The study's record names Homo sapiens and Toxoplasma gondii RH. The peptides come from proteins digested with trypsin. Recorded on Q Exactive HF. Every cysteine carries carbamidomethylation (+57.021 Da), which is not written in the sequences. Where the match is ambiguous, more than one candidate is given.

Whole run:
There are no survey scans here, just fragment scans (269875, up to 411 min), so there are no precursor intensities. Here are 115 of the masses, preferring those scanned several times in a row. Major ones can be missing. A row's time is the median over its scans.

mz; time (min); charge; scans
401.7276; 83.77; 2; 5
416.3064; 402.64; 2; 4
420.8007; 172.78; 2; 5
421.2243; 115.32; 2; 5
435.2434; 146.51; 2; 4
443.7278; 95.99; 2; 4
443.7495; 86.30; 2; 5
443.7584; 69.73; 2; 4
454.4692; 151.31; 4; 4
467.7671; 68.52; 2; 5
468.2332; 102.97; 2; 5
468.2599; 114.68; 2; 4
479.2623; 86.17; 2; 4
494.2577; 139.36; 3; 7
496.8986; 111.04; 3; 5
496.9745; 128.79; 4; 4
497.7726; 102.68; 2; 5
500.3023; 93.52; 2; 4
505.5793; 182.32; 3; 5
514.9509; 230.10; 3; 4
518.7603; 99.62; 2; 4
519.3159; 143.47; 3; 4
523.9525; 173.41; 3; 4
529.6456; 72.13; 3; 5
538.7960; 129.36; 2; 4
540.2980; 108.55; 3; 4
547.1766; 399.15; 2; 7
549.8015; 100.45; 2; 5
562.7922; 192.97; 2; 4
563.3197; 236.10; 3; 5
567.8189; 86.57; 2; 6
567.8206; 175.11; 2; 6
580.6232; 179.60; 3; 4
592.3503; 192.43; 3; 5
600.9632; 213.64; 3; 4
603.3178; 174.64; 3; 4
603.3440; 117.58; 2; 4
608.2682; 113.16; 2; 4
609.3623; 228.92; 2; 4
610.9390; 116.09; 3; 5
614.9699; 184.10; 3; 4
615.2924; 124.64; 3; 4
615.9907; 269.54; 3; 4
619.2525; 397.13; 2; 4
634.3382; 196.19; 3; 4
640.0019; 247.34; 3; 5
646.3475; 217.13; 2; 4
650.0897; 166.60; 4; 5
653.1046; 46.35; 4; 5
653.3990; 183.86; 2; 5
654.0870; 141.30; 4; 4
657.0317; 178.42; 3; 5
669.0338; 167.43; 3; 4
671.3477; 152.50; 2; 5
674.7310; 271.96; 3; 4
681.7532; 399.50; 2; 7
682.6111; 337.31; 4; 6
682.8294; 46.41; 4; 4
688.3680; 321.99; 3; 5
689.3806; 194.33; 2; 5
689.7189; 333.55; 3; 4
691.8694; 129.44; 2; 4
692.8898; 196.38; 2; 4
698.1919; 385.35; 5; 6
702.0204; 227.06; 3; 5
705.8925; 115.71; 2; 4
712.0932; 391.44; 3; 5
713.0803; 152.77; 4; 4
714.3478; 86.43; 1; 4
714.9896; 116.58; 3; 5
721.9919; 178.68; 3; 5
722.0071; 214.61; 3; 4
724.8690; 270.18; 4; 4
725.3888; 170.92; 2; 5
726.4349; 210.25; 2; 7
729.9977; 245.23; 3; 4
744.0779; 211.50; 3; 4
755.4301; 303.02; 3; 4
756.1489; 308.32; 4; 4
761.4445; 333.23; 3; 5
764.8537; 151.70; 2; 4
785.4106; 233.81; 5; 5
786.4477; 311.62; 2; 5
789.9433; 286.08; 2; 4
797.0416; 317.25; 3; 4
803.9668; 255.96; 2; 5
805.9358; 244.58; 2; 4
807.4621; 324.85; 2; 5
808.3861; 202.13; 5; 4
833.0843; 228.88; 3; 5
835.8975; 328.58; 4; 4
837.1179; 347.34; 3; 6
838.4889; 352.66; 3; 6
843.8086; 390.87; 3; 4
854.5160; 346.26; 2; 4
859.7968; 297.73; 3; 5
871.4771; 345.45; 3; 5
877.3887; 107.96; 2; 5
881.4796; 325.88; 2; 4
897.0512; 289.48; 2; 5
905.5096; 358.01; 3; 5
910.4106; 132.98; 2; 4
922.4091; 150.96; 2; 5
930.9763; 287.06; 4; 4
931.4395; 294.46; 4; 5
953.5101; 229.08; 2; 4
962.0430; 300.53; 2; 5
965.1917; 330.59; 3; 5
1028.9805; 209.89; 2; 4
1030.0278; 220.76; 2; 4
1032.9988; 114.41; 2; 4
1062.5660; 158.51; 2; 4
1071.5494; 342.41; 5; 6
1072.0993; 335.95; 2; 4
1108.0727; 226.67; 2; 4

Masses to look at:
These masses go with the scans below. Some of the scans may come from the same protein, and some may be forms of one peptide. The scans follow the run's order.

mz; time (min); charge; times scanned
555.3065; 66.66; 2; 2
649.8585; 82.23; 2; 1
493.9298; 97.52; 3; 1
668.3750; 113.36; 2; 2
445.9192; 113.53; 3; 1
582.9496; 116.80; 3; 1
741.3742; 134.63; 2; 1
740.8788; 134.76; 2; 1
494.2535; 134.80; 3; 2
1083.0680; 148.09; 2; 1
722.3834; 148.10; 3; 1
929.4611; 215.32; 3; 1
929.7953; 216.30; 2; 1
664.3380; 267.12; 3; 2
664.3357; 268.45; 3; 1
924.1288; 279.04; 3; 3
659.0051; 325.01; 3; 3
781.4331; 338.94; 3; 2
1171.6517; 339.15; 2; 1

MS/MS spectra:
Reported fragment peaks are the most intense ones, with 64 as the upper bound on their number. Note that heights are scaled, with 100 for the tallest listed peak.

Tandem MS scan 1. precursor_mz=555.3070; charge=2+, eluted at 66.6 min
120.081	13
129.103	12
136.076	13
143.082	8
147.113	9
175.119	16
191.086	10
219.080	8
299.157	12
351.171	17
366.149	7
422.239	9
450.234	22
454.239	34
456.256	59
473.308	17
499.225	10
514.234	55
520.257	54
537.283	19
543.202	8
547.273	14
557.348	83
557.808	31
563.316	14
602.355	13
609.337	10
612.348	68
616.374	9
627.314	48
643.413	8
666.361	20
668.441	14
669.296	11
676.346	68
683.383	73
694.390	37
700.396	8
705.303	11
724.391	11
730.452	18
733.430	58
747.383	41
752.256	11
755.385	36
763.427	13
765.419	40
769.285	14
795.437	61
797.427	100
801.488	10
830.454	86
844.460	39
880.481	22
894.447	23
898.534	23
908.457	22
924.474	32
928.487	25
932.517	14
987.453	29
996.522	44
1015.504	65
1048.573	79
Peptide matches:
- LAQGLLYM[Oxidation]GK - 0.99
Marked peaks:
120.081	13	?
129.103	12	y1-18
136.076	13	Y immonium
143.082	8	?
147.113	9	y1
175.119	16	?
191.086	10	?
219.080	8	?
299.157	12	?
351.171	17	y3
366.149	7	?
422.239	9	?
450.234	22	y4-64
454.239	34	?
456.256	59	?
473.308	17	?
499.225	10	?
514.234	55	y4
520.257	54	?
537.283	19	?
543.202	8	?
547.273	14	?
557.348	83	?
557.808	31	?
563.316	14	y5-64
602.355	13	?
609.337	10	?
612.348	68	?
616.374	9	?
627.314	48	y5
643.413	8	?
666.361	20	?
668.441	14	?
669.296	11	?
676.346	68	?
683.383	73	?
694.390	37	?
700.396	8	?
705.303	11	?
724.391	11	?
730.452	18	?
733.430	58	y7-64
747.383	41	?
752.256	11	?
755.385	36	?
763.427	13	?
765.419	40	?
769.285	14	?
795.437	61	?
797.427	100	y7
801.488	10	?
830.454	86	?
844.460	39	?
880.481	22	?
894.447	23	?
898.534	23	?
908.457	22	y8-17
924.474	32	?
928.487	25	?
932.517	14	y9-64
987.453	29	?
996.522	44	y9
1015.504	65	?
1048.573	79	?

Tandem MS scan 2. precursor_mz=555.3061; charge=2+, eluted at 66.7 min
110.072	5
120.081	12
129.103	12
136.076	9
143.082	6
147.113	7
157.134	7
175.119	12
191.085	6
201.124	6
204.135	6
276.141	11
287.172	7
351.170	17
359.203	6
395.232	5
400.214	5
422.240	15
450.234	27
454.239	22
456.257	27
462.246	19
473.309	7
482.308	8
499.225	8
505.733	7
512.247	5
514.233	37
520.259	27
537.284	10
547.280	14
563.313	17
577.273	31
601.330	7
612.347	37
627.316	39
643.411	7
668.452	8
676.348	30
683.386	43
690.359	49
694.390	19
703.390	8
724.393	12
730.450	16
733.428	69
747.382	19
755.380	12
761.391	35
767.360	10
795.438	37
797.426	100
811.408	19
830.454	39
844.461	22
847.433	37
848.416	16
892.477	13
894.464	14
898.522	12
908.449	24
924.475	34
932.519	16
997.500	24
Same precursor as scan 1 and at about the same time. Shared peaks include that scan's y1, y3, y4, y5 and y7.
Peptide matches:
- LAQGLLYM[Oxidation]GK - 0.99
Marked peaks:
110.072	5	?
120.081	12	?
129.103	12	y1-18
136.076	9	Y immonium
143.082	6	?
147.113	7	y1
157.134	7	a2
175.119	12	?
191.085	6	?
201.124	6	?
204.135	6	y2
276.141	11	?
287.172	7	y3-64
351.170	17	y3
359.203	6	?
395.232	5	?
400.214	5	?
422.240	15	?
450.234	27	y4-64
454.239	22	?
456.257	27	?
462.246	19	?
473.309	7	?
482.308	8	?
499.225	8	?
505.733	7	?
512.247	5	?
514.233	37	y4
520.259	27	?
537.284	10	?
547.280	14	?
563.313	17	?
577.273	31	?
601.330	7	?
612.347	37	?
627.316	39	y5
643.411	7	?
668.452	8	?
676.348	30	?
683.386	43	?
690.359	49	?
694.390	19	?
703.390	8	?
724.393	12	?
730.450	16	?
733.428	69	y7-64
747.382	19	?
755.380	12	?
761.391	35	?
767.360	10	?
795.438	37	?
797.426	100	y7
811.408	19	?
830.454	39	?
844.461	22	?
847.433	37	?
848.416	16	?
892.477	13	?
894.464	14	?
898.522	12	?
908.449	24	y8-17
924.475	34	?
932.519	16	y9-64
997.500	24	?
Probable co-eluting peptide: GSDSALDWTR, 2+, precursor 554.26. Ions: y1 175.119, y3 462.246, y4 577.273, y5 690.359, y6 761.391

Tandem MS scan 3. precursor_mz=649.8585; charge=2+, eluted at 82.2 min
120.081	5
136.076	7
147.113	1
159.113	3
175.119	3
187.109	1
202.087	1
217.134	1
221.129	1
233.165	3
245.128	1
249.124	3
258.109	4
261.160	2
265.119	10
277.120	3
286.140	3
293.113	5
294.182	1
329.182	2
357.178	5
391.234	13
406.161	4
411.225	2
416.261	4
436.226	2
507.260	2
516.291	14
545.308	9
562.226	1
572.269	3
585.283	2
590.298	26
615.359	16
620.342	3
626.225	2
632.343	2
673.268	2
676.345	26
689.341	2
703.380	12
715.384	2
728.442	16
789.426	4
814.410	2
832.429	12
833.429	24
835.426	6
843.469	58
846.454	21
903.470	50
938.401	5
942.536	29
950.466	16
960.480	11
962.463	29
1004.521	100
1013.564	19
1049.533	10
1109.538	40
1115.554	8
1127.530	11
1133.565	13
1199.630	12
Peptide matches:
- VGEAVDIVGQVGR - 0.99
Marked peaks:
120.081	5	?
136.076	7	?
147.113	1	?
159.113	3	?
175.119	3	y1
187.109	1	?
202.087	1	?
217.134	1	?
221.129	1	?
233.165	3	?
245.128	1	?
249.124	3	?
258.109	4	internal-GEA
261.160	2	?
265.119	10	?
277.120	3	?
286.140	3	b3
293.113	5	?
294.182	1	?
329.182	2	a4
357.178	5	b4
391.234	13	?
406.161	4	?
411.225	2	?
416.261	4	?
436.226	2	?
507.260	2	?
516.291	14	y5
545.308	9	?
562.226	1	?
572.269	3	?
585.283	2	?
590.298	26	?
615.359	16	y6
620.342	3	?
626.225	2	?
632.343	2	?
673.268	2	?
676.345	26	?
689.341	2	?
703.380	12	?
715.384	2	?
728.442	16	y7
789.426	4	?
814.410	2	?
832.429	12	?
833.429	24	?
835.426	6	?
843.469	58	y8
846.454	21	?
903.470	50	?
938.401	5	?
942.536	29	y9
950.466	16	?
960.480	11	?
962.463	29	?
1004.521	100	?
1013.564	19	y10
1049.533	10	?
1109.538	40	?
1115.554	8	?
1127.530	11	?
1133.565	13	?
1199.630	12	y12

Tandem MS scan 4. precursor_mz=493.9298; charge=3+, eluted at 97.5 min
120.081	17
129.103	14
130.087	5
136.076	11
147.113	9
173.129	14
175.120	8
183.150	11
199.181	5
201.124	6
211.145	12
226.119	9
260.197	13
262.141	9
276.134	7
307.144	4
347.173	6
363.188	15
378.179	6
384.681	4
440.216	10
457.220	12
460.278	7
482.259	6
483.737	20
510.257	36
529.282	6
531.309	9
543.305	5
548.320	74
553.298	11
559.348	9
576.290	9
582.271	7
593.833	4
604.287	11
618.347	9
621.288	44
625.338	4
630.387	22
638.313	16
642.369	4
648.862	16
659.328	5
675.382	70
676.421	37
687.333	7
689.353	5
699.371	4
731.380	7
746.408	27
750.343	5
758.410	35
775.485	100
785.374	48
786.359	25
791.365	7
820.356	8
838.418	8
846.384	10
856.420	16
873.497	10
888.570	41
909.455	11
Peptide matches:
- TVEGLAYAGSGDVLK - 0.90
Marked peaks:
120.081	17	?
129.103	14	y1-18
130.087	5	y1-17
136.076	11	Y immonium
147.113	9	y1
173.129	14	a2
175.120	8	?
183.150	11	?
199.181	5	?
201.124	6	b2
211.145	12	?
226.119	9	?
260.197	13	y2
262.141	9	?
276.134	7	?
307.144	4	?
347.173	6	?
363.188	15	?
378.179	6	?
384.681	4	?
440.216	10	?
457.220	12	?
460.278	7	?
482.259	6	b5-18
483.737	20	?
510.257	36	?
529.282	6	?
531.309	9	y5
543.305	5	?
548.320	74	?
553.298	11	b6-18
559.348	9	?
576.290	9	?
582.271	7	?
593.833	4	?
604.287	11	?
618.347	9	y6
621.288	44	?
625.338	4	?
630.387	22	?
638.313	16	?
642.369	4	?
648.862	16	?
659.328	5	?
675.382	70	?
676.421	37	?
687.333	7	?
689.353	5	?
699.371	4	?
731.380	7	?
746.408	27	y8
750.343	5	?
758.410	35	?
775.485	100	?
785.374	48	?
786.359	25	?
791.365	7	?
820.356	8	?
838.418	8	?
846.384	10	?
856.420	16	?
873.497	10	?
888.570	41	?
909.455	11	?

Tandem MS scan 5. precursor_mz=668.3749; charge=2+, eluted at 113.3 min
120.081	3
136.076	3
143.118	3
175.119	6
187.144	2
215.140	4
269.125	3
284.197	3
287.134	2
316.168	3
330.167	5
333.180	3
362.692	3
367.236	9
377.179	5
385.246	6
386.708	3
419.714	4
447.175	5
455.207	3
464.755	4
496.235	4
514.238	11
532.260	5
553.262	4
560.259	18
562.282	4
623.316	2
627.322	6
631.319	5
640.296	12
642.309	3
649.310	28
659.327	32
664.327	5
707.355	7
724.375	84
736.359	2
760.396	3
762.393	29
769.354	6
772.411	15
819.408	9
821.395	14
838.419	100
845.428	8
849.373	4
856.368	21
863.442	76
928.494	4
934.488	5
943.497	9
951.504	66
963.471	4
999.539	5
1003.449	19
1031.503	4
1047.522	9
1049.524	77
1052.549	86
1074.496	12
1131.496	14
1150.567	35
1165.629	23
Peptide matches:
- GLLTINPLHSDR - 0.99
Marked peaks:
120.081	3	?
136.076	3	?
143.118	3	a2
175.119	6	y1
187.144	2	internal-LT-28
215.140	4	internal-LT
269.125	3	?
284.197	3	b3
287.134	2	?
316.168	3	?
330.167	5	?
333.180	3	?
362.692	3	y6^2
367.236	9	b4-18
377.179	5	y3
385.246	6	b4
386.708	3	?
419.714	4	y7^2
447.175	5	?
455.207	3	?
464.755	4	?
496.235	4	?
514.238	11	y4
532.260	5	?
553.262	4	?
560.259	18	?
562.282	4	?
623.316	2	?
627.322	6	y5
631.319	5	?
640.296	12	?
642.309	3	?
649.310	28	?
659.327	32	?
664.327	5	?
707.355	7	y6-17
724.375	84	y6
736.359	2	?
760.396	3	?
762.393	29	?
769.354	6	?
772.411	15	?
819.408	9	?
821.395	14	y7-17
838.419	100	y7
845.428	8	?
849.373	4	?
856.368	21	?
863.442	76	?
928.494	4	?
934.488	5	?
943.497	9	?
951.504	66	y8
963.471	4	?
999.539	5	?
1003.449	19	?
1031.503	4	?
1047.522	9	?
1049.524	77	?
1052.549	86	y9
1074.496	12	?
1131.496	14	?
1150.567	35	?
1165.629	23	y10
Probable co-eluting peptide: NATWTLSNLCR, 2+, precursor 668.33. Ions: b3 287.134, y4 562.282, y5 649.310, y6 762.393, y7 863.442, y8 1049.524, y9 1150.567

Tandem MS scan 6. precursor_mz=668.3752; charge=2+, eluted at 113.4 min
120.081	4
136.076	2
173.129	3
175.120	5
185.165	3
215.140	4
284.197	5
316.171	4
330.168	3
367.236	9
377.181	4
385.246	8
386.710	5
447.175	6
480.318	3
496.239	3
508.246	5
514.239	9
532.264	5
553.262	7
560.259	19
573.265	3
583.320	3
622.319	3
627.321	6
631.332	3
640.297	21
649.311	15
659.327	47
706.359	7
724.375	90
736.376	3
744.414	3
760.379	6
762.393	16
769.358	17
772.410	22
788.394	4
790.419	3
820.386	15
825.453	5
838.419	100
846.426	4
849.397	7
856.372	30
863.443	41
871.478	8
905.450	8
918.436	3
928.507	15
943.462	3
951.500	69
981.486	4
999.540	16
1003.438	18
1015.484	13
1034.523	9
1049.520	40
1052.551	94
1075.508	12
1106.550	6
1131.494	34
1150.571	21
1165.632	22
The same precursor as scan 5 and at about the same time. The peaks in common include that scan's y3, y4, y5, y6, y7, y8, y9 and y10.
Peptide matches:
- GLLTINPLHSDR - 0.99
Marked peaks:
120.081	4	?
136.076	2	?
173.129	3	?
175.120	5	y1
185.165	3	?
215.140	4	internal-LT
284.197	5	b3
316.171	4	?
330.168	3	?
367.236	9	b4-18
377.181	4	y3
385.246	8	b4
386.710	5	?
447.175	6	?
480.318	3	b5-18
496.239	3	?
508.246	5	?
514.239	9	y4
532.264	5	?
553.262	7	?
560.259	19	?
573.265	3	?
583.320	3	y10^2
622.319	3	?
627.321	6	y5
631.332	3	?
640.297	21	?
649.311	15	?
659.327	47	?
706.359	7	y6-18
724.375	90	y6
736.376	3	?
744.414	3	?
760.379	6	?
762.393	16	?
769.358	17	?
772.410	22	?
788.394	4	?
790.419	3	?
820.386	15	?
825.453	5	?
838.419	100	y7
846.426	4	?
849.397	7	?
856.372	30	?
863.443	41	?
871.478	8	?
905.450	8	?
918.436	3	?
928.507	15	?
943.462	3	?
951.500	69	y8
981.486	4	?
999.540	16	?
1003.438	18	?
1015.484	13	?
1034.523	9	?
1049.520	40	?
1052.551	94	y9
1075.508	12	?
1106.550	6	?
1131.494	34	?
1150.571	21	?
1165.632	22	y10
Probable co-eluting peptide: NATWTLSNLCR, 2+, precursor 668.33. Ions: y5 649.311, y6 762.393, y7 863.443, y8 1049.520, y9 1150.571

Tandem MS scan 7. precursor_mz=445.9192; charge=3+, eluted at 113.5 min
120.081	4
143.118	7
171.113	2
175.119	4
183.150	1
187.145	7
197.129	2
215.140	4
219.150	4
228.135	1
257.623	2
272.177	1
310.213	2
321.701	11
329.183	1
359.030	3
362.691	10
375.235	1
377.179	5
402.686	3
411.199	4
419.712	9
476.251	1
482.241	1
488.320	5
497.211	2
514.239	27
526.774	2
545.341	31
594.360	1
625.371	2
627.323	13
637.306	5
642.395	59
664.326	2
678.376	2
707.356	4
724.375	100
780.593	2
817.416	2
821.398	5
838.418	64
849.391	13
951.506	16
Same neutral mass as scan 6, at another charge and at about the same time. Recurring here: that scan's y1, y3, y4, y5, y6, y7 and y8.
Peptide matches:
- GLLTINPLHSDR - 0.99
Marked peaks:
120.081	4	?
143.118	7	a2
171.113	2	b2
175.119	4	y1
183.150	1	?
187.145	7	internal-LT-28
197.129	2	internal-LT-18
215.140	4	internal-LT
219.150	4	?
228.135	1	internal-IN
257.623	2	y4^2
272.177	1	?
310.213	2	?
321.701	11	?
329.183	1	internal-TIN
359.030	3	?
362.691	10	y6^2
375.235	1	?
377.179	5	y3
402.686	3	?
411.199	4	y7-17^2
419.712	9	y7^2
476.251	1	y8^2
482.241	1	?
488.320	5	?
497.211	2	y4-17
514.239	27	y4
526.774	2	y9^2
545.341	31	?
594.360	1	b6-18
625.371	2	?
627.323	13	y5
637.306	5	?
642.395	59	?
664.326	2	?
678.376	2	?
707.356	4	y6-17
724.375	100	y6
780.593	2	?
817.416	2	?
821.398	5	y7-17
838.418	64	y7
849.391	13	?
951.506	16	y8
Probable co-eluting peptide: VFPGLSIR, 2+, precursor 444.77. Ions: y3 375.235, y4 488.320, y5 545.341, y6 642.395

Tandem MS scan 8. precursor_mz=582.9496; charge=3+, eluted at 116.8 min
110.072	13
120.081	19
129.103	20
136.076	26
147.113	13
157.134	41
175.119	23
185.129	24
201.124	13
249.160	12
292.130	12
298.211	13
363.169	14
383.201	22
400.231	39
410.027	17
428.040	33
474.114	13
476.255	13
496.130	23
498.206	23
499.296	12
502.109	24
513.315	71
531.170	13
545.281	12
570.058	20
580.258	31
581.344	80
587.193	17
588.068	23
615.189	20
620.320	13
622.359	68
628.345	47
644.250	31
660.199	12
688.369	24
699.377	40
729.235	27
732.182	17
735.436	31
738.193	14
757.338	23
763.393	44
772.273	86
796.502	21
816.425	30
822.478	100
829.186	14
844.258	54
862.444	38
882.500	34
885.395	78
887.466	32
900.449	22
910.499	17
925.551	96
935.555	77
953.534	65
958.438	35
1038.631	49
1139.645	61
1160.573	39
Peptide matches:
- MM[Oxidation]DHLLQYADLPQR - 0.65
- M[Oxidation]MDHLLQYADLPQR - 0.30
Marked peaks, assuming the first:
110.072	13	H immonium
120.081	19	?
129.103	20	?
136.076	26	Y immonium
147.113	13	?
157.134	41	?
175.119	23	y1
185.129	24	?
201.124	13	?
249.160	12	?
292.130	12	?
298.211	13	?
363.169	14	internal-QYA
383.201	22	y3-17
400.231	39	y3
410.027	17	?
428.040	33	?
474.114	13	?
476.255	13	?
496.130	23	?
498.206	23	?
499.296	12	?
502.109	24	?
513.315	71	y4
531.170	13	b4
545.281	12	?
570.058	20	?
580.258	31	b5-64
581.344	80	?
587.193	17	?
588.068	23	?
615.189	20	?
620.320	13	?
622.359	68	?
628.345	47	y5
644.250	31	b5
660.199	12	?
688.369	24	?
699.377	40	y6
729.235	27	?
732.182	17	?
735.436	31	?
738.193	14	?
757.338	23	b6
763.393	44	?
772.273	86	?
796.502	21	?
816.425	30	?
822.478	100	?
829.186	14	?
844.258	54	?
862.444	38	y7
882.500	34	?
885.395	78	b7
887.466	32	?
900.449	22	?
910.499	17	?
925.551	96	?
935.555	77	?
953.534	65	?
958.438	35	?
1038.631	49	?
1139.645	61	?
1160.573	39	?
Probable co-eluting peptide: QTLSIYQALK, 2+, precursor 582.84. Ions: y1 147.113, y5 622.359, y6 735.436, y7 822.478, y8 935.555

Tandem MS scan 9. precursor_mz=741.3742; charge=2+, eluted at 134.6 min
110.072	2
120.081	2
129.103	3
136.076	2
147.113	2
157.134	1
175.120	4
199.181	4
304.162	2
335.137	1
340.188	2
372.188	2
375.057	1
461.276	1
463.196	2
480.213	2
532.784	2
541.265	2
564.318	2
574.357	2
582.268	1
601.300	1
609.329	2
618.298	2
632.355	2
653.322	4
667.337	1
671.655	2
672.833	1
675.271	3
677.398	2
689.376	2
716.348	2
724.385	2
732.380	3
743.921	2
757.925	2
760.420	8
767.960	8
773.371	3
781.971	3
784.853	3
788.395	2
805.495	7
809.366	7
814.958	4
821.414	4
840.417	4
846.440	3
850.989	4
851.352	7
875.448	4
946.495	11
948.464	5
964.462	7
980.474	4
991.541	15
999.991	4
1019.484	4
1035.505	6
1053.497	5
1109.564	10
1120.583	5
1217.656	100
Peptide matches:
- DKQYWADLLNSK picked at isotope +1 - 0.85
- something else - 0.15
Marked peaks:
110.072	2	?
120.081	2	?
129.103	3	y1-18
136.076	2	Y immonium
147.113	2	y1
157.134	1	?
175.120	4	?
199.181	4	?
304.162	2	?
335.137	1	?
340.188	2	?
372.188	2	b3
375.057	1	?
461.276	1	y4
463.196	2	?
480.213	2	?
532.784	2	?
541.265	2	?
564.318	2	?
574.357	2	y5
582.268	1	?
601.300	1	?
609.329	2	?
618.298	2	?
632.355	2	?
653.322	4	?
667.337	1	?
671.655	2	?
672.833	1	?
675.271	3	?
677.398	2	?
689.376	2	?
716.348	2	?
724.385	2	?
732.380	3	?
743.921	2	?
757.925	2	?
760.420	8	y7
767.960	8	?
773.371	3	?
781.971	3	?
784.853	3	?
788.395	2	?
805.495	7	?
809.366	7	?
814.958	4	?
821.414	4	?
840.417	4	?
846.440	3	?
850.989	4	?
851.352	7	?
875.448	4	?
946.495	11	y8
948.464	5	?
964.462	7	?
980.474	4	?
991.541	15	?
999.991	4	?
1019.484	4	?
1035.505	6	?
1053.497	5	?
1109.564	10	y9
1120.583	5	?
1217.656	100	?

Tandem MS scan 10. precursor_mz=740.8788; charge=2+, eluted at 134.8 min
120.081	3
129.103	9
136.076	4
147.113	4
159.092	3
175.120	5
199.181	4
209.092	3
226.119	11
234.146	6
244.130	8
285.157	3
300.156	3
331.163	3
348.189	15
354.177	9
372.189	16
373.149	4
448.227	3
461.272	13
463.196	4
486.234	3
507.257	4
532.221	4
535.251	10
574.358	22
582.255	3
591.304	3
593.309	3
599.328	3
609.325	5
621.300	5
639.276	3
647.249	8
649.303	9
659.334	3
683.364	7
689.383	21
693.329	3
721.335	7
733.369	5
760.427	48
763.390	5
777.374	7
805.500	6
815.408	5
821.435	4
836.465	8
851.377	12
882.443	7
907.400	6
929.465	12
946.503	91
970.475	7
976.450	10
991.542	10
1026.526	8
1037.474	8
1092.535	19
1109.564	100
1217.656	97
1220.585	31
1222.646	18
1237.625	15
Peptide matches:
- DKQYWADLLNSK - 0.99
Marked peaks:
120.081	3	?
129.103	9	y1-18
136.076	4	Y immonium
147.113	4	y1
159.092	3	W immonium
175.120	5	?
199.181	4	?
209.092	3	?
226.119	11	b2-18
234.146	6	y2
244.130	8	b2
285.157	3	?
300.156	3	internal-ADL
331.163	3	y3-17
348.189	15	y3
354.177	9	b3-18
372.189	16	b3
373.149	4	?
448.227	3	?
461.272	13	y4
463.196	4	?
486.234	3	internal-WADL
507.257	4	a4
532.221	4	?
535.251	10	b4
574.358	22	y5
582.255	3	?
591.304	3	?
593.309	3	?
599.328	3	?
609.325	5	?
621.300	5	?
639.276	3	?
647.249	8	?
649.303	9	?
659.334	3	?
683.364	7	y11^2
689.383	21	y6
693.329	3	?
721.335	7	b5
733.369	5	?
760.427	48	y7
763.390	5	?
777.374	7	?
805.500	6	?
815.408	5	?
821.435	4	?
836.465	8	?
851.377	12	?
882.443	7	?
907.400	6	b7
929.465	12	?
946.503	91	y8
970.475	7	?
976.450	10	?
991.542	10	?
1026.526	8	?
1037.474	8	?
1092.535	19	y9-17
1109.564	100	y9
1217.656	97	?
1220.585	31	?
1222.646	18	?
1237.625	15	y10

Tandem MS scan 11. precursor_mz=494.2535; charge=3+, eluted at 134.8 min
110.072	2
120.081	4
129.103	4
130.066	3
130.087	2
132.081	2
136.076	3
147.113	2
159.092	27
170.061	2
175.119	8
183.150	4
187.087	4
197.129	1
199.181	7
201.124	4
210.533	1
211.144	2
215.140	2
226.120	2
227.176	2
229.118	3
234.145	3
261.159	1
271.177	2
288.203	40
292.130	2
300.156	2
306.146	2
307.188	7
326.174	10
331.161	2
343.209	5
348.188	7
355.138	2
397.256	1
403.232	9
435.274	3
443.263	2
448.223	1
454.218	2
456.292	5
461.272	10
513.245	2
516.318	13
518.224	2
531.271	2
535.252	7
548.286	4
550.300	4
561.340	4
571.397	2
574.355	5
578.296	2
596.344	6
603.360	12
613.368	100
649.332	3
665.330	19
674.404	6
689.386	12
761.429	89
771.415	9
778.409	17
The same neutral mass as scan 10, in a different charge state and at about the same time. Recurring here: scan 10's b4, y1, y2, y3, y4, y5 and y6.
Peptide matches:
- DKQYWADLLNSK - 0.99
Marked peaks:
110.072	2	?
120.081	4	?
129.103	4	y1-18
130.066	3	?
130.087	2	y1-17
132.081	2	?
136.076	3	Y immonium
147.113	2	y1
159.092	27	W immonium
170.061	2	?
175.119	8	?
183.150	4	?
187.087	4	?
197.129	1	?
199.181	7	?
201.124	4	?
210.533	1	?
211.144	2	?
215.140	2	?
226.120	2	b2-18
227.176	2	?
229.118	3	?
234.145	3	y2
261.159	1	?
271.177	2	?
288.203	40	?
292.130	2	?
300.156	2	?
306.146	2	?
307.188	7	?
326.174	10	?
331.161	2	y3-17
343.209	5	?
348.188	7	y3
355.138	2	?
397.256	1	?
403.232	9	?
435.274	3	?
443.263	2	y4-18
448.223	1	?
454.218	2	?
456.292	5	?
461.272	10	y4
513.245	2	?
516.318	13	?
518.224	2	b4-17
531.271	2	?
535.252	7	b4
548.286	4	?
550.300	4	?
561.340	4	?
571.397	2	?
574.355	5	y5
578.296	2	?
596.344	6	?
603.360	12	?
613.368	100	?
649.332	3	?
665.330	19	?
674.404	6	?
689.386	12	y6
761.429	89	?
771.415	9	?
778.409	17	?
Probable co-eluting peptide: LLSAFLPAR, 2+, precursor 494.30. Ions: y1 175.119, b2 227.176, y3 343.209, y4 456.292, y5 603.360, y6 674.404, y7 761.429

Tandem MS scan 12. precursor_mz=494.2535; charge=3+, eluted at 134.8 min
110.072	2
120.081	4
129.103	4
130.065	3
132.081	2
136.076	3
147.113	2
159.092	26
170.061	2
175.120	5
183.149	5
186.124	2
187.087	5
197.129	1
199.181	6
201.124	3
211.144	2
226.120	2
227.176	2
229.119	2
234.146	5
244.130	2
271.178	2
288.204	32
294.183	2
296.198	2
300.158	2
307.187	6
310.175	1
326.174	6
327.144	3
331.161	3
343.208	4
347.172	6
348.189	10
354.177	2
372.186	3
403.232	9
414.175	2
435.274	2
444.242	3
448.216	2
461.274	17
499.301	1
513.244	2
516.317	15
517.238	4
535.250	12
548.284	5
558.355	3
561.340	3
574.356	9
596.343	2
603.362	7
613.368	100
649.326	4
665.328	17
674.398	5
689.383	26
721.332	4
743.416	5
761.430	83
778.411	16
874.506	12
Same precursor as scan 11 and at about the same time. Recurring here: that scan's b4, y1, y2, y3, y4, y5 and y6.
Peptide matches:
- DKQYWADLLNSK - 0.99
Marked peaks:
110.072	2	?
120.081	4	?
129.103	4	y1-18
130.065	3	?
132.081	2	?
136.076	3	Y immonium
147.113	2	y1
159.092	26	W immonium
170.061	2	?
175.120	5	?
183.149	5	?
186.124	2	?
187.087	5	?
197.129	1	?
199.181	6	?
201.124	3	?
211.144	2	?
226.120	2	b2-18
227.176	2	?
229.119	2	?
234.146	5	y2
244.130	2	b2
271.178	2	?
288.204	32	?
294.183	2	?
296.198	2	?
300.158	2	internal-ADL
307.187	6	?
310.175	1	?
326.174	6	?
327.144	3	?
331.161	3	y3-17
343.208	4	?
347.172	6	?
348.189	10	y3
354.177	2	b3-18
372.186	3	b3
403.232	9	?
414.175	2	?
435.274	2	?
444.242	3	y4-17
448.216	2	?
461.274	17	y4
499.301	1	?
513.244	2	?
516.317	15	?
517.238	4	b4-18
535.250	12	b4
548.284	5	?
558.355	3	?
561.340	3	?
574.356	9	y5
596.343	2	?
603.362	7	?
613.368	100	?
649.326	4	?
665.328	17	?
674.398	5	?
689.383	26	y6
721.332	4	b5
743.416	5	?
761.430	83	?
778.411	16	?
874.506	12	?
Probable co-eluting peptide: LLSAFLPAR, 2+, precursor 494.30. Ions: y1 175.120, b2 227.176, y3 343.208, y5 603.362, y6 674.398, y7 761.430

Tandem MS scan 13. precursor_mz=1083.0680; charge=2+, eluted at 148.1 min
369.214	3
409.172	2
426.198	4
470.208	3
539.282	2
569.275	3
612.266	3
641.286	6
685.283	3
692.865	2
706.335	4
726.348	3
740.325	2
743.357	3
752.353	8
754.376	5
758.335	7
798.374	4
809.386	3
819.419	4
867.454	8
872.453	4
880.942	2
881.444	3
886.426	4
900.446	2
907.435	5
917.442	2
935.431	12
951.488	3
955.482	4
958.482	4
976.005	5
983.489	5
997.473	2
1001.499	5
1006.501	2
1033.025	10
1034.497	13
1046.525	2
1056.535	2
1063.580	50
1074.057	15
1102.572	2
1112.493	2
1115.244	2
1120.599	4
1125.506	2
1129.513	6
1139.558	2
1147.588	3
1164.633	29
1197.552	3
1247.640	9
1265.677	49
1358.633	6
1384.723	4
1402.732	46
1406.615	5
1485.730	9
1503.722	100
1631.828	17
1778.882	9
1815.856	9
Peptide matches:
- TITAFQTHTTPVLLSYSER - 0.99
Marked peaks:
369.214	3	b4-18
409.172	2	?
426.198	4	?
470.208	3	?
539.282	2	?
569.275	3	?
612.266	3	?
641.286	6	y5
685.283	3	?
692.865	2	y12-18^2
706.335	4	?
726.348	3	?
740.325	2	?
743.357	3	?
752.353	8	?
754.376	5	y6
758.335	7	?
798.374	4	?
809.386	3	?
819.419	4	?
867.454	8	y7
872.453	4	?
880.942	2	y15-18^2
881.444	3	y15-17^2
886.426	4	?
900.446	2	b8
907.435	5	?
917.442	2	?
935.431	12	?
951.488	3	?
955.482	4	?
958.482	4	?
976.005	5	y17^2
983.489	5	b9-18
997.473	2	?
1001.499	5	b9
1006.501	2	?
1033.025	10	?
1034.497	13	?
1046.525	2	?
1056.535	2	?
1063.580	50	y9
1074.057	15	precursor-18^2
1102.572	2	b10
1112.493	2	?
1115.244	2	?
1120.599	4	?
1125.506	2	?
1129.513	6	?
1139.558	2	?
1147.588	3	y10-17
1164.633	29	y10
1197.552	3	?
1247.640	9	y11-18
1265.677	49	y11
1358.633	6	?
1384.723	4	y12-18
1402.732	46	y12
1406.615	5	?
1485.730	9	?
1503.722	100	?
1631.828	17	y14
1778.882	9	y15
1815.856	9	?

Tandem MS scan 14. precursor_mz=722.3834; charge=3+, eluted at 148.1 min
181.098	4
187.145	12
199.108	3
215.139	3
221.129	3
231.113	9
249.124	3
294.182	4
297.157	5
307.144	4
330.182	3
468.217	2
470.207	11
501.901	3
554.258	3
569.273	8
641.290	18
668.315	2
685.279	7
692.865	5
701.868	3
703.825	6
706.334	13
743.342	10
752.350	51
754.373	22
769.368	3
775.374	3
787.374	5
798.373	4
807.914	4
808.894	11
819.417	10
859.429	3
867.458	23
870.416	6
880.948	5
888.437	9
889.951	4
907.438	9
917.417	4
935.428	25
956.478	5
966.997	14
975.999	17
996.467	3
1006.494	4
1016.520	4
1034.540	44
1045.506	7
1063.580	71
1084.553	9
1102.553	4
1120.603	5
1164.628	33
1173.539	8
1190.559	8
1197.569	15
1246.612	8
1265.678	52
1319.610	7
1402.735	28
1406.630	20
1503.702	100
The same neutral mass as scan 13, in a different charge state and at about the same time. Shared peaks include scan 13's y5, y6, y7, y9, y10, y11, y12 and y17^2.
Peptide matches:
- TITAFQTHTTPVLLSYSER - 0.99
Marked peaks:
181.098	4	internal-TP-18
187.145	12	a2
199.108	3	internal-TP
215.139	3	b2
221.129	3	?
231.113	9	?
249.124	3	?
294.182	4	?
297.157	5	?
307.144	4	?
330.182	3	?
468.217	2	internal-QTHT
470.207	11	?
501.901	3	?
554.258	3	y4
569.273	8	?
641.290	18	y5
668.315	2	?
685.279	7	?
692.865	5	y12-18^2
701.868	3	y12^2
703.825	6	?
706.334	13	?
743.342	10	?
752.350	51	?
754.373	22	y6
769.368	3	?
775.374	3	?
787.374	5	?
798.373	4	?
807.914	4	y14-17^2
808.894	11	?
819.417	10	?
859.429	3	?
867.458	23	y7
870.416	6	?
880.948	5	y15-18^2
888.437	9	?
889.951	4	y15^2
907.438	9	?
917.417	4	?
935.428	25	?
956.478	5	?
966.997	14	y17-18^2
975.999	17	y17^2
996.467	3	?
1006.494	4	?
1016.520	4	?
1034.540	44	?
1045.506	7	?
1063.580	71	y9
1084.553	9	b10-18
1102.553	4	b10
1120.603	5	?
1164.628	33	y10
1173.539	8	?
1190.559	8	?
1197.569	15	?
1246.612	8	?
1265.678	52	y11
1319.610	7	?
1402.735	28	y12
1406.630	20	?
1503.702	100	?
Probable co-eluting peptide: FTVPTLPSEQQDLHVYCK, 3+, precursor 721.36. Ions: b2 249.124, y2 307.144, y3 470.207, y4 569.273, y5 706.334, y6 819.417, y9 1190.559, y10 1319.610, y11 1406.630, y12 1503.702

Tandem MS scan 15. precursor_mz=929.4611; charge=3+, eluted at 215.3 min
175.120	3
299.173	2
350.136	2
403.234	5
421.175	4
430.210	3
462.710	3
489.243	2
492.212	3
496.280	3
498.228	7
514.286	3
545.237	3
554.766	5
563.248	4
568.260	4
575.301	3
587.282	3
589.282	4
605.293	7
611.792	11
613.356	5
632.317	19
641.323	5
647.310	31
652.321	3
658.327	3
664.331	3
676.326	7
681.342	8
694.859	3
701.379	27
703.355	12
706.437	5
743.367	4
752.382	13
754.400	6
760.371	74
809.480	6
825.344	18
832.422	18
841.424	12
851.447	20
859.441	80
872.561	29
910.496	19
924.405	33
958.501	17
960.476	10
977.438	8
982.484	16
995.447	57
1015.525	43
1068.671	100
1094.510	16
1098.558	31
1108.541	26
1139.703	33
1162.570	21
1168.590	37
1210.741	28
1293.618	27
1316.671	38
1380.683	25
Peptide matches:
- LSHDADADVALNAIFAM[Oxidation]GVVGAGTNNAR - 0.99
Marked peaks:
175.120	3	y1
299.173	2	internal-ALN
350.136	2	?
403.234	5	internal-AIFA
421.175	4	?
430.210	3	?
462.710	3	b9^2
489.243	2	?
492.212	3	?
496.280	3	?
498.228	7	b10^2
514.286	3	?
545.237	3	?
554.766	5	b11^2
563.248	4	?
568.260	4	?
575.301	3	y5
587.282	3	?
589.282	4	?
605.293	7	?
611.792	11	b12^2
613.356	5	?
632.317	19	y6
641.323	5	?
647.310	31	b13^2
652.321	3	?
658.327	3	?
664.331	3	?
676.326	7	?
681.342	8	?
694.859	3	?
701.379	27	?
703.355	12	y7
706.437	5	?
743.367	4	?
752.382	13	?
754.400	6	?
760.371	74	y8
809.480	6	?
825.344	18	b8
832.422	18	?
841.424	12	y9-18
851.447	20	?
859.441	80	y9
872.561	29	?
910.496	19	?
924.405	33	b9
958.501	17	y10
960.476	10	?
977.438	8	b10-18
982.484	16	?
995.447	57	b10
1015.525	43	y11
1068.671	100	?
1094.510	16	?
1098.558	31	?
1108.541	26	b11
1139.703	33	?
1162.570	21	y12
1168.590	37	?
1210.741	28	?
1293.618	27	b13
1316.671	38	y14-64
1380.683	25	y14
Probable co-eluting peptide: AMLHDIAVMTGGQVVTEETGGSLEDAHQMPQMLGR, 4+, precursor 928.19. Ions: b5 568.260, b6 681.342, y6 701.379, b7 752.382, y7 832.422, b8 851.447, y8 960.476, b9 982.484

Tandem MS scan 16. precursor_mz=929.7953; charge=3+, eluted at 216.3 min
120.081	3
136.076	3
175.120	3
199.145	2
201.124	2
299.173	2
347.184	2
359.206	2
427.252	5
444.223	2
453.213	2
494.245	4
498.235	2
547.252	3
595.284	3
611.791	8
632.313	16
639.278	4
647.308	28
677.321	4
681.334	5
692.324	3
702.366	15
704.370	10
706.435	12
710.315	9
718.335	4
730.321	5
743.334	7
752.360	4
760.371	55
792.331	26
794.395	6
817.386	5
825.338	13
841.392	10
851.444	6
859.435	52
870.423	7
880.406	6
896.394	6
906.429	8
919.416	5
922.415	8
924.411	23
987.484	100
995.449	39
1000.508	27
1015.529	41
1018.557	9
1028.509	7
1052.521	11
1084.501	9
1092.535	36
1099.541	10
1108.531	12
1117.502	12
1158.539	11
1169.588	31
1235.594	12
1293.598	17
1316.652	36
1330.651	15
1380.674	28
Peptide matches:
- LSHDADADVALNAIFAM[Oxidation]GVVGAGTNNAR picked at isotope +1 - 0.99
Marked peaks:
120.081	3	F immonium
136.076	3	?
175.120	3	y1
199.145	2	internal-VV
201.124	2	b2
299.173	2	internal-ALN
347.184	2	?
359.206	2	?
427.252	5	?
444.223	2	?
453.213	2	b4
494.245	4	?
498.235	2	b10^2
547.252	3	?
595.284	3	?
611.791	8	b12^2
632.313	16	y6
639.278	4	b6
647.308	28	b13^2
677.321	4	?
681.334	5	?
692.324	3	?
702.366	15	?
704.370	10	?
706.435	12	?
710.315	9	b7
718.335	4	?
730.321	5	?
743.334	7	?
752.360	4	?
760.371	55	y8
792.331	26	?
794.395	6	?
817.386	5	?
825.338	13	b8
841.392	10	?
851.444	6	?
859.435	52	y9
870.423	7	?
880.406	6	?
896.394	6	?
906.429	8	b18-17^2
919.416	5	?
922.415	8	?
924.411	23	b9
987.484	100	?
995.449	39	b10
1000.508	27	?
1015.529	41	y11
1018.557	9	?
1028.509	7	?
1052.521	11	?
1084.501	9	?
1092.535	36	?
1099.541	10	?
1108.531	12	b11
1117.502	12	?
1158.539	11	?
1169.588	31	?
1235.594	12	?
1293.598	17	b13
1316.652	36	?
1330.651	15	?
1380.674	28	y14

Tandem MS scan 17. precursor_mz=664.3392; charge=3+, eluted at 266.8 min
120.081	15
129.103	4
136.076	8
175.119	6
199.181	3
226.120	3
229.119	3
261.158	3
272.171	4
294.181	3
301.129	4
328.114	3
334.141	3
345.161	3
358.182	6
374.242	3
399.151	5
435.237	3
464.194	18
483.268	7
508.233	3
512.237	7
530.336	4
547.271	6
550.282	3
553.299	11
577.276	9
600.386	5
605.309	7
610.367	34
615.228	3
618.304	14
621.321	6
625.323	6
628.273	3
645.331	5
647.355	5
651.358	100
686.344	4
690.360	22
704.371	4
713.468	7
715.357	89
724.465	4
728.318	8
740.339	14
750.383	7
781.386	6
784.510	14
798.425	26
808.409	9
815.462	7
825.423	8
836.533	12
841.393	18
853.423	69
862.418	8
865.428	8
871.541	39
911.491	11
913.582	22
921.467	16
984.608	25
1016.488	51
Peptide matches:
- YHYLLYYLFPAM[Oxidation]QPR - 0.99
Marked peaks:
120.081	15	F immonium
129.103	4	?
136.076	8	Y immonium
175.119	6	y1
199.181	3	?
226.120	3	?
229.119	3	?
261.158	3	?
272.171	4	y2
294.181	3	?
301.129	4	b2
328.114	3	?
334.141	3	?
345.161	3	?
358.182	6	y6^2
374.242	3	?
399.151	5	?
435.237	3	?
464.194	18	b3
483.268	7	y4-64
508.233	3	?
512.237	7	?
530.336	4	?
547.271	6	y4
550.282	3	?
553.299	11	internal-YLLY
577.276	9	b4
600.386	5	?
605.309	7	?
610.367	34	?
615.228	3	?
618.304	14	y5
621.321	6	?
625.323	6	?
628.273	3	?
645.331	5	?
647.355	5	?
651.358	100	y6-64
686.344	4	?
690.360	22	b5
704.371	4	?
713.468	7	?
715.357	89	y6
724.465	4	?
728.318	8	?
740.339	14	?
750.383	7	?
781.386	6	?
784.510	14	?
798.425	26	y7-64
808.409	9	?
815.462	7	?
825.423	8	?
836.533	12	?
841.393	18	?
853.423	69	b6
862.418	8	y7
865.428	8	?
871.541	39	?
911.491	11	?
913.582	22	?
921.467	16	?
984.608	25	?
1016.488	51	b7

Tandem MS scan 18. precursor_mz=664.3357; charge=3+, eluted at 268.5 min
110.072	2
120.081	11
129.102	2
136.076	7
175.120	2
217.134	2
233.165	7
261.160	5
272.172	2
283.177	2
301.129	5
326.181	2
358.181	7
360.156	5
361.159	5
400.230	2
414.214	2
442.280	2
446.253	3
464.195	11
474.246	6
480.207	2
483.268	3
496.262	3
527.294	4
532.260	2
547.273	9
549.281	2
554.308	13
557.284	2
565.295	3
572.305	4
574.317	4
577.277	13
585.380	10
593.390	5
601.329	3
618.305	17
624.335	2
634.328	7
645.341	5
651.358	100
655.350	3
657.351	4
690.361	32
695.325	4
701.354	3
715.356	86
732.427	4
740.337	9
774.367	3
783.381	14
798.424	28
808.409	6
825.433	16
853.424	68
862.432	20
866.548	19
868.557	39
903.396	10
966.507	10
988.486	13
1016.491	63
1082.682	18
Same precursor as scan 17, but 2 min later. Recurring here: that scan's b7, y1, y2, y4, y5, y6, y6^2 and y7.
Peptide matches:
- YHYLLYYLFPAM[Oxidation]QPR - 0.99
Marked peaks:
110.072	2	H immonium
120.081	11	F immonium
129.102	2	?
136.076	7	Y immonium
175.120	2	y1
217.134	2	?
233.165	7	internal-LF-28
261.160	5	internal-LF
272.172	2	y2
283.177	2	?
301.129	5	b2
326.181	2	y6-64^2
358.181	7	y6^2
360.156	5	?
361.159	5	?
400.230	2	y3
414.214	2	internal-HYL
442.280	2	?
446.253	3	?
464.195	11	b3
474.246	6	?
480.207	2	?
483.268	3	y4-64
496.262	3	?
527.294	4	?
532.260	2	?
547.273	9	y4
549.281	2	a4
554.308	13	y5-64
557.284	2	?
565.295	3	b8^2
572.305	4	?
574.317	4	?
577.277	13	b4
585.380	10	?
593.390	5	?
601.329	3	?
618.305	17	y5
624.335	2	?
634.328	7	?
645.341	5	?
651.358	100	y6-64
655.350	3	?
657.351	4	?
690.361	32	b5
695.325	4	?
701.354	3	?
715.356	86	y6
732.427	4	?
740.337	9	?
774.367	3	?
783.381	14	?
798.424	28	y7-64
808.409	6	?
825.433	16	a6
853.424	68	b6
862.432	20	y7
866.548	19	?
868.557	39	?
903.396	10	?
966.507	10	?
988.486	13	?
1016.491	63	b7
1082.682	18	?

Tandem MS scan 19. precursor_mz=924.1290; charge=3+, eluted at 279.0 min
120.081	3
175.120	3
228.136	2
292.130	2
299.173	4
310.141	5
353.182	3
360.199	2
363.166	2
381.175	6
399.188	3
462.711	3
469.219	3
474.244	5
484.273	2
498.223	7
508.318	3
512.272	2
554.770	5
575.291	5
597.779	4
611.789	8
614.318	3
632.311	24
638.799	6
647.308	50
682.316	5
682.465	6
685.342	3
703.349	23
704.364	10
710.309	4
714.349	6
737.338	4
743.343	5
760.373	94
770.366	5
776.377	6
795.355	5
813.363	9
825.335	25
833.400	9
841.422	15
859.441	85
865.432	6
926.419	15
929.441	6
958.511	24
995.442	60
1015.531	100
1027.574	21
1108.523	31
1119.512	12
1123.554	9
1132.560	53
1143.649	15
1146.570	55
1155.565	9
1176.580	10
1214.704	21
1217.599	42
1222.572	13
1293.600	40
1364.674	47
Compared with scan 15, the neutral mass is about 16.00 Da lighter. The peaks in common include scan 15's y1, y5, y6, y7, y8, y9, y10 and y11. Shifted by that mass: scan 15's y12 to 1146.570, y14 to 1364.674.
Peptide matches:
- LSHDADADVALNAIFAMGVVGAGTNNAR - 0.99
Marked peaks:
120.081	3	F immonium
175.120	3	y1
228.136	2	internal-LN
292.130	2	?
299.173	4	internal-ALN
310.141	5	?
353.182	3	?
360.199	2	y3
363.166	2	?
381.175	6	?
399.188	3	?
462.711	3	b9^2
469.219	3	?
474.244	5	y4
484.273	2	?
498.223	7	b10^2
508.318	3	?
512.272	2	?
554.770	5	b11^2
575.291	5	y5
597.779	4	?
611.789	8	b12^2
614.318	3	?
632.311	24	y6
638.799	6	b13-17^2
647.308	50	b13^2
682.316	5	a7
682.465	6	?
685.342	3	y7-18
703.349	23	y7
704.364	10	?
710.309	4	b7
714.349	6	?
737.338	4	?
743.343	5	y8-17
760.373	94	y8
770.366	5	?
776.377	6	?
795.355	5	?
813.363	9	?
825.335	25	b8
833.400	9	?
841.422	15	y9-18
859.441	85	y9
865.432	6	?
926.419	15	?
929.441	6	?
958.511	24	y10
995.442	60	b10
1015.531	100	y11
1027.574	21	?
1108.523	31	b11
1119.512	12	?
1123.554	9	?
1132.560	53	?
1143.649	15	?
1146.570	55	y12
1155.565	9	?
1176.580	10	?
1214.704	21	?
1217.599	42	y13
1222.572	13	b12
1293.600	40	b13
1364.674	47	y14

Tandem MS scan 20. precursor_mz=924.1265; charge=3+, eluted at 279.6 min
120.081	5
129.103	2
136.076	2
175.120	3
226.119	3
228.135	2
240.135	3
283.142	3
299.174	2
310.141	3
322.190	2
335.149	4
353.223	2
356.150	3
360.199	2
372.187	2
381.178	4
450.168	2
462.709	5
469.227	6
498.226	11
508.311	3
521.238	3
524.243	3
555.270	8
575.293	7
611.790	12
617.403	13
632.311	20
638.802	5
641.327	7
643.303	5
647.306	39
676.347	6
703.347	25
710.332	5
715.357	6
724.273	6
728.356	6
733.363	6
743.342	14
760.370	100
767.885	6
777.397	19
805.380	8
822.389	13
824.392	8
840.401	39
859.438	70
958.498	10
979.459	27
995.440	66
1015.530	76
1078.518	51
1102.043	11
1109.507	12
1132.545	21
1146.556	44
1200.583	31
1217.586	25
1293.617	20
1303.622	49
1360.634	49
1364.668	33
The same precursor as scan 19. The peaks in common include that scan's y7, y8, y9, y10, y11, y12, y13 and y14.
Peptide matches:
- LSHDADADVALNAIFAMGVVGAGTNNAR - 0.99
Marked peaks:
120.081	5	F immonium
129.103	2	?
136.076	2	?
175.120	3	y1
226.119	3	?
228.135	2	internal-LN
240.135	3	?
283.142	3	?
299.174	2	internal-ALN
310.141	3	?
322.190	2	?
335.149	4	?
353.223	2	?
356.150	3	?
360.199	2	y3
372.187	2	?
381.178	4	?
450.168	2	?
462.709	5	b9^2
469.227	6	?
498.226	11	b10^2
508.311	3	?
521.238	3	?
524.243	3	b5
555.270	8	?
575.293	7	y5
611.790	12	b12^2
617.403	13	?
632.311	20	y6
638.802	5	b13-17^2
641.327	7	?
643.303	5	?
647.306	39	b13^2
676.347	6	?
703.347	25	y7
710.332	5	?
715.357	6	?
724.273	6	?
728.356	6	?
733.363	6	?
743.342	14	y8-17
760.370	100	y8
767.885	6	?
777.397	19	b15^2
805.380	8	?
822.389	13	?
824.392	8	?
840.401	39	?
859.438	70	y9
958.498	10	y10
979.459	27	?
995.440	66	b10
1015.530	76	y11
1078.518	51	?
1102.043	11	?
1109.507	12	?
1132.545	21	?
1146.556	44	y12
1200.583	31	y13-17
1217.586	25	y13
1293.617	20	b13
1303.622	49	?
1360.634	49	?
1364.668	33	y14

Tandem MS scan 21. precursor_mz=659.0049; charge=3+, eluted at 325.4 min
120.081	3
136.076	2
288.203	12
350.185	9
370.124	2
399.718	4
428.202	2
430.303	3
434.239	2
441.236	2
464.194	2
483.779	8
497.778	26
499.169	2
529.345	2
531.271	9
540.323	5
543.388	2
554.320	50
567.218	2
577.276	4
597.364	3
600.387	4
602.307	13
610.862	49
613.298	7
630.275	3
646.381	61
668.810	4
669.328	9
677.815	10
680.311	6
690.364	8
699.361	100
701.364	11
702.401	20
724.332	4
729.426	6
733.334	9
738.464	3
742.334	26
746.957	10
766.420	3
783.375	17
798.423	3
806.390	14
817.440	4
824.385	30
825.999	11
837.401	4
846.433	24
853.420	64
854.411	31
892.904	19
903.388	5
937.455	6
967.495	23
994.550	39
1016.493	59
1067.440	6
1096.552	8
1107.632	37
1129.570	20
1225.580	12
Relative to scan 18, the neutral mass is about 15.99 Da lighter. Shared peaks include scan 18's b3, b4, b5, b6 and b7. Moved by the same mass, divided by the ion's charge: that scan's y4 to 531.271, y5 to 602.307, y6 to 699.361, y6^2 to 350.185, y7 to 846.433.
Peptide matches:
- YHYLLYYLFPAMQPR - 0.99
Marked peaks:
120.081	3	F immonium
136.076	2	Y immonium
288.203	12	?
350.185	9	y6^2
370.124	2	?
399.718	4	?
428.202	2	?
430.303	3	?
434.239	2	?
441.236	2	?
464.194	2	b3
483.779	8	?
497.778	26	?
499.169	2	?
529.345	2	?
531.271	9	y4
540.323	5	?
543.388	2	?
554.320	50	?
567.218	2	?
577.276	4	b4
597.364	3	?
600.387	4	?
602.307	13	y5
610.862	49	?
613.298	7	?
630.275	3	?
646.381	61	?
668.810	4	?
669.328	9	?
677.815	10	?
680.311	6	?
690.364	8	b5
699.361	100	y6
701.364	11	?
702.401	20	?
724.332	4	?
729.426	6	?
733.334	9	?
738.464	3	?
742.334	26	?
746.957	10	?
766.420	3	?
783.375	17	?
798.423	3	?
806.390	14	?
817.440	4	?
824.385	30	?
825.999	11	?
837.401	4	?
846.433	24	y7
853.420	64	b6
854.411	31	?
892.904	19	?
903.388	5	?
937.455	6	?
967.495	23	?
994.550	39	?
1016.493	59	b7
1067.440	6	?
1096.552	8	?
1107.632	37	?
1129.570	20	b8
1225.580	12	?

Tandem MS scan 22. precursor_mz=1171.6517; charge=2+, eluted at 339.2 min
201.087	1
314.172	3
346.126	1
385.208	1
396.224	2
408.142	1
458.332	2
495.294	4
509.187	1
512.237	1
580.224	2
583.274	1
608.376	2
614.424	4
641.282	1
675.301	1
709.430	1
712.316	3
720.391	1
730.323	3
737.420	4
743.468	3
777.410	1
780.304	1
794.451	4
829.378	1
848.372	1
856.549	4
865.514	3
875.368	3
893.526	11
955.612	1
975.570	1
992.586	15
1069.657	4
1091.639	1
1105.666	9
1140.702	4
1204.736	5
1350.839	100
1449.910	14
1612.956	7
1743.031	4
Peptide matches:
- AELATDEYVPLANVLEGVVIVK - 0.99
Marked peaks:
201.087	1	b2
314.172	3	b3
346.126	1	internal-TDE
385.208	1	b4
396.224	2	internal-PLAN
408.142	1	internal-DEY
458.332	2	y4
495.294	4	internal-PLANV
509.187	1	internal-TDEY
512.237	1	?
580.224	2	?
583.274	1	b6-18
608.376	2	internal-PLANVL
614.424	4	y6
641.282	1	?
675.301	1	?
709.430	1	?
712.316	3	b7-18
720.391	1	?
730.323	3	b7
737.420	4	?
743.468	3	y7
777.410	1	?
780.304	1	?
794.451	4	?
829.378	1	?
848.372	1	?
856.549	4	y8
865.514	3	?
875.368	3	b8-18
893.526	11	?
955.612	1	y9
975.570	1	?
992.586	15	?
1069.657	4	y10
1091.639	1	?
1105.666	9	?
1140.702	4	y11
1204.736	5	?
1350.839	100	y13
1449.910	14	y14
1612.956	7	y15
1743.031	4	?

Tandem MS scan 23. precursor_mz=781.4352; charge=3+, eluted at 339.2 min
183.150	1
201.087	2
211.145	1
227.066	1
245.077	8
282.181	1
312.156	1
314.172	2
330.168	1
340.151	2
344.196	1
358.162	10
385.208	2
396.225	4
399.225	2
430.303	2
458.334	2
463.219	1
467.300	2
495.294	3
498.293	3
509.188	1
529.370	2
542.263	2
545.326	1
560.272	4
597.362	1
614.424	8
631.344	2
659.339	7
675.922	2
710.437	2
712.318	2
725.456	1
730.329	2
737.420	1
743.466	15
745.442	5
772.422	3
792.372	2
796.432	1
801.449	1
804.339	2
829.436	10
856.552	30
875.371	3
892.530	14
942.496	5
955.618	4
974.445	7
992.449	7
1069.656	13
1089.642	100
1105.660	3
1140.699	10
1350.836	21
Same neutral mass as scan 22, at another charge and at about the same time. The peaks in common include that scan's y4, y6, y7, y8, y9, y10, y11 and y13.
Peptide matches:
- AELATDEYVPLANVLEGVVIVK - 0.99
Marked peaks:
183.150	1	?
201.087	2	b2
211.145	1	?
227.066	1	?
245.077	8	?
282.181	1	internal-PLA
312.156	1	?
314.172	2	b3
330.168	1	?
340.151	2	?
344.196	1	?
358.162	10	?
385.208	2	b4
396.225	4	internal-PLAN
399.225	2	internal-VLEG
430.303	2	?
458.334	2	y4
463.219	1	?
467.300	2	?
495.294	3	internal-PLANV
498.293	3	?
509.188	1	internal-TDEY
529.370	2	?
542.263	2	?
545.326	1	?
560.272	4	?
597.362	1	?
614.424	8	y6
631.344	2	?
659.339	7	?
675.922	2	y13^2
710.437	2	?
712.318	2	b7-18
725.456	1	y14^2
730.329	2	b7
737.420	1	?
743.466	15	y7
745.442	5	?
772.422	3	?
792.372	2	?
796.432	1	?
801.449	1	?
804.339	2	?
829.436	10	?
856.552	30	y8
875.371	3	b8-18
892.530	14	?
942.496	5	?
955.618	4	y9
974.445	7	b9-18
992.449	7	b9
1069.656	13	y10
1089.642	100	?
1105.660	3	?
1140.699	10	y11
1350.836	21	y13
Probable co-eluting peptide: EDLIPVFSEVLGIK, 2+, precursor 779.94. Ions: b2 245.077, b3 358.162, y4 430.303, y5 529.370, y7 745.442

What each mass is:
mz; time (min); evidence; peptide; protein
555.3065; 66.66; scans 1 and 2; LAQGLLYM[Oxidation]GK; Proteasome 26S regulatory subunit (A0A7J6JXM0)
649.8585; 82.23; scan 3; VGEAVDIVGQVGR; Proteasome 26S regulatory subunit (A0A7J6JXM0)
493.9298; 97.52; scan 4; TVEGLAYAGSGDVLK; Proteasome 26S regulatory subunit (A0A7J6JXM0)
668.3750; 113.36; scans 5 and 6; GLLTINPLHSDR; Proteasome 26S regulatory subunit (A0A7J6JXM0)
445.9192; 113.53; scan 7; GLLTINPLHSDR; Proteasome 26S regulatory subunit (A0A7J6JXM0)
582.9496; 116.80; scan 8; MM[Oxidation]DHLLQYADLPQR (site uncertain); Proteasome 26S regulatory subunit (A0A7J6JXM0)
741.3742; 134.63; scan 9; DKQYWADLLNSK picked at isotope +1; Proteasome 26S regulatory subunit (A0A7J6JXM0)
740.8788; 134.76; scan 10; DKQYWADLLNSK; Proteasome 26S regulatory subunit (A0A7J6JXM0)
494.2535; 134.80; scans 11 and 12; DKQYWADLLNSK; Proteasome 26S regulatory subunit (A0A7J6JXM0)
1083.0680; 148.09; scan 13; TITAFQTHTTPVLLSYSER; Proteasome 26S regulatory subunit (A0A7J6JXM0)
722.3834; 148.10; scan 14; TITAFQTHTTPVLLSYSER; Proteasome 26S regulatory subunit (A0A7J6JXM0)
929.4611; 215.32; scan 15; LSHDADADVALNAIFAM[Oxidation]GVVGAGTNNAR; Proteasome 26S regulatory subunit (A0A7J6JXM0)
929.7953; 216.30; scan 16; LSHDADADVALNAIFAM[Oxidation]GVVGAGTNNAR picked at isotope +1; Proteasome 26S regulatory subunit (A0A7J6JXM0)
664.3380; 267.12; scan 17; YHYLLYYLFPAM[Oxidation]QPR; Proteasome 26S regulatory subunit (A0A7J6JXM0)
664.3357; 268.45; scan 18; YHYLLYYLFPAM[Oxidation]QPR; Proteasome 26S regulatory subunit (A0A7J6JXM0)
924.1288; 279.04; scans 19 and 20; LSHDADADVALNAIFAMGVVGAGTNNAR; Proteasome 26S regulatory subunit (A0A7J6JXM0)
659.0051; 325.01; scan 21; YHYLLYYLFPAMQPR; Proteasome 26S regulatory subunit (A0A7J6JXM0)
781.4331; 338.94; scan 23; AELATDEYVPLANVLEGVVIVK; Proteasome 26S regulatory subunit (A0A7J6JXM0)
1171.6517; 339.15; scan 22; AELATDEYVPLANVLEGVVIVK; Proteasome 26S regulatory subunit (A0A7J6JXM0)

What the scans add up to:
- Scans 1, 2, 3, 4, 5, 6, 7, 8, 9, 10, 11, 12, 13, 14, 15, 16, 17, 18, 19, 20, 21, 22 and 23: 10 peptides of Proteasome 26S regulatory subunit (TGRH88_052560, A0A7J6JXM0, Toxoplasma gondii). These scans cover residues 674-688, 701-712, 807-820, 846-873, 897-918, 947-961, 1024-1036 and 1040-1080 of its 1091 residues.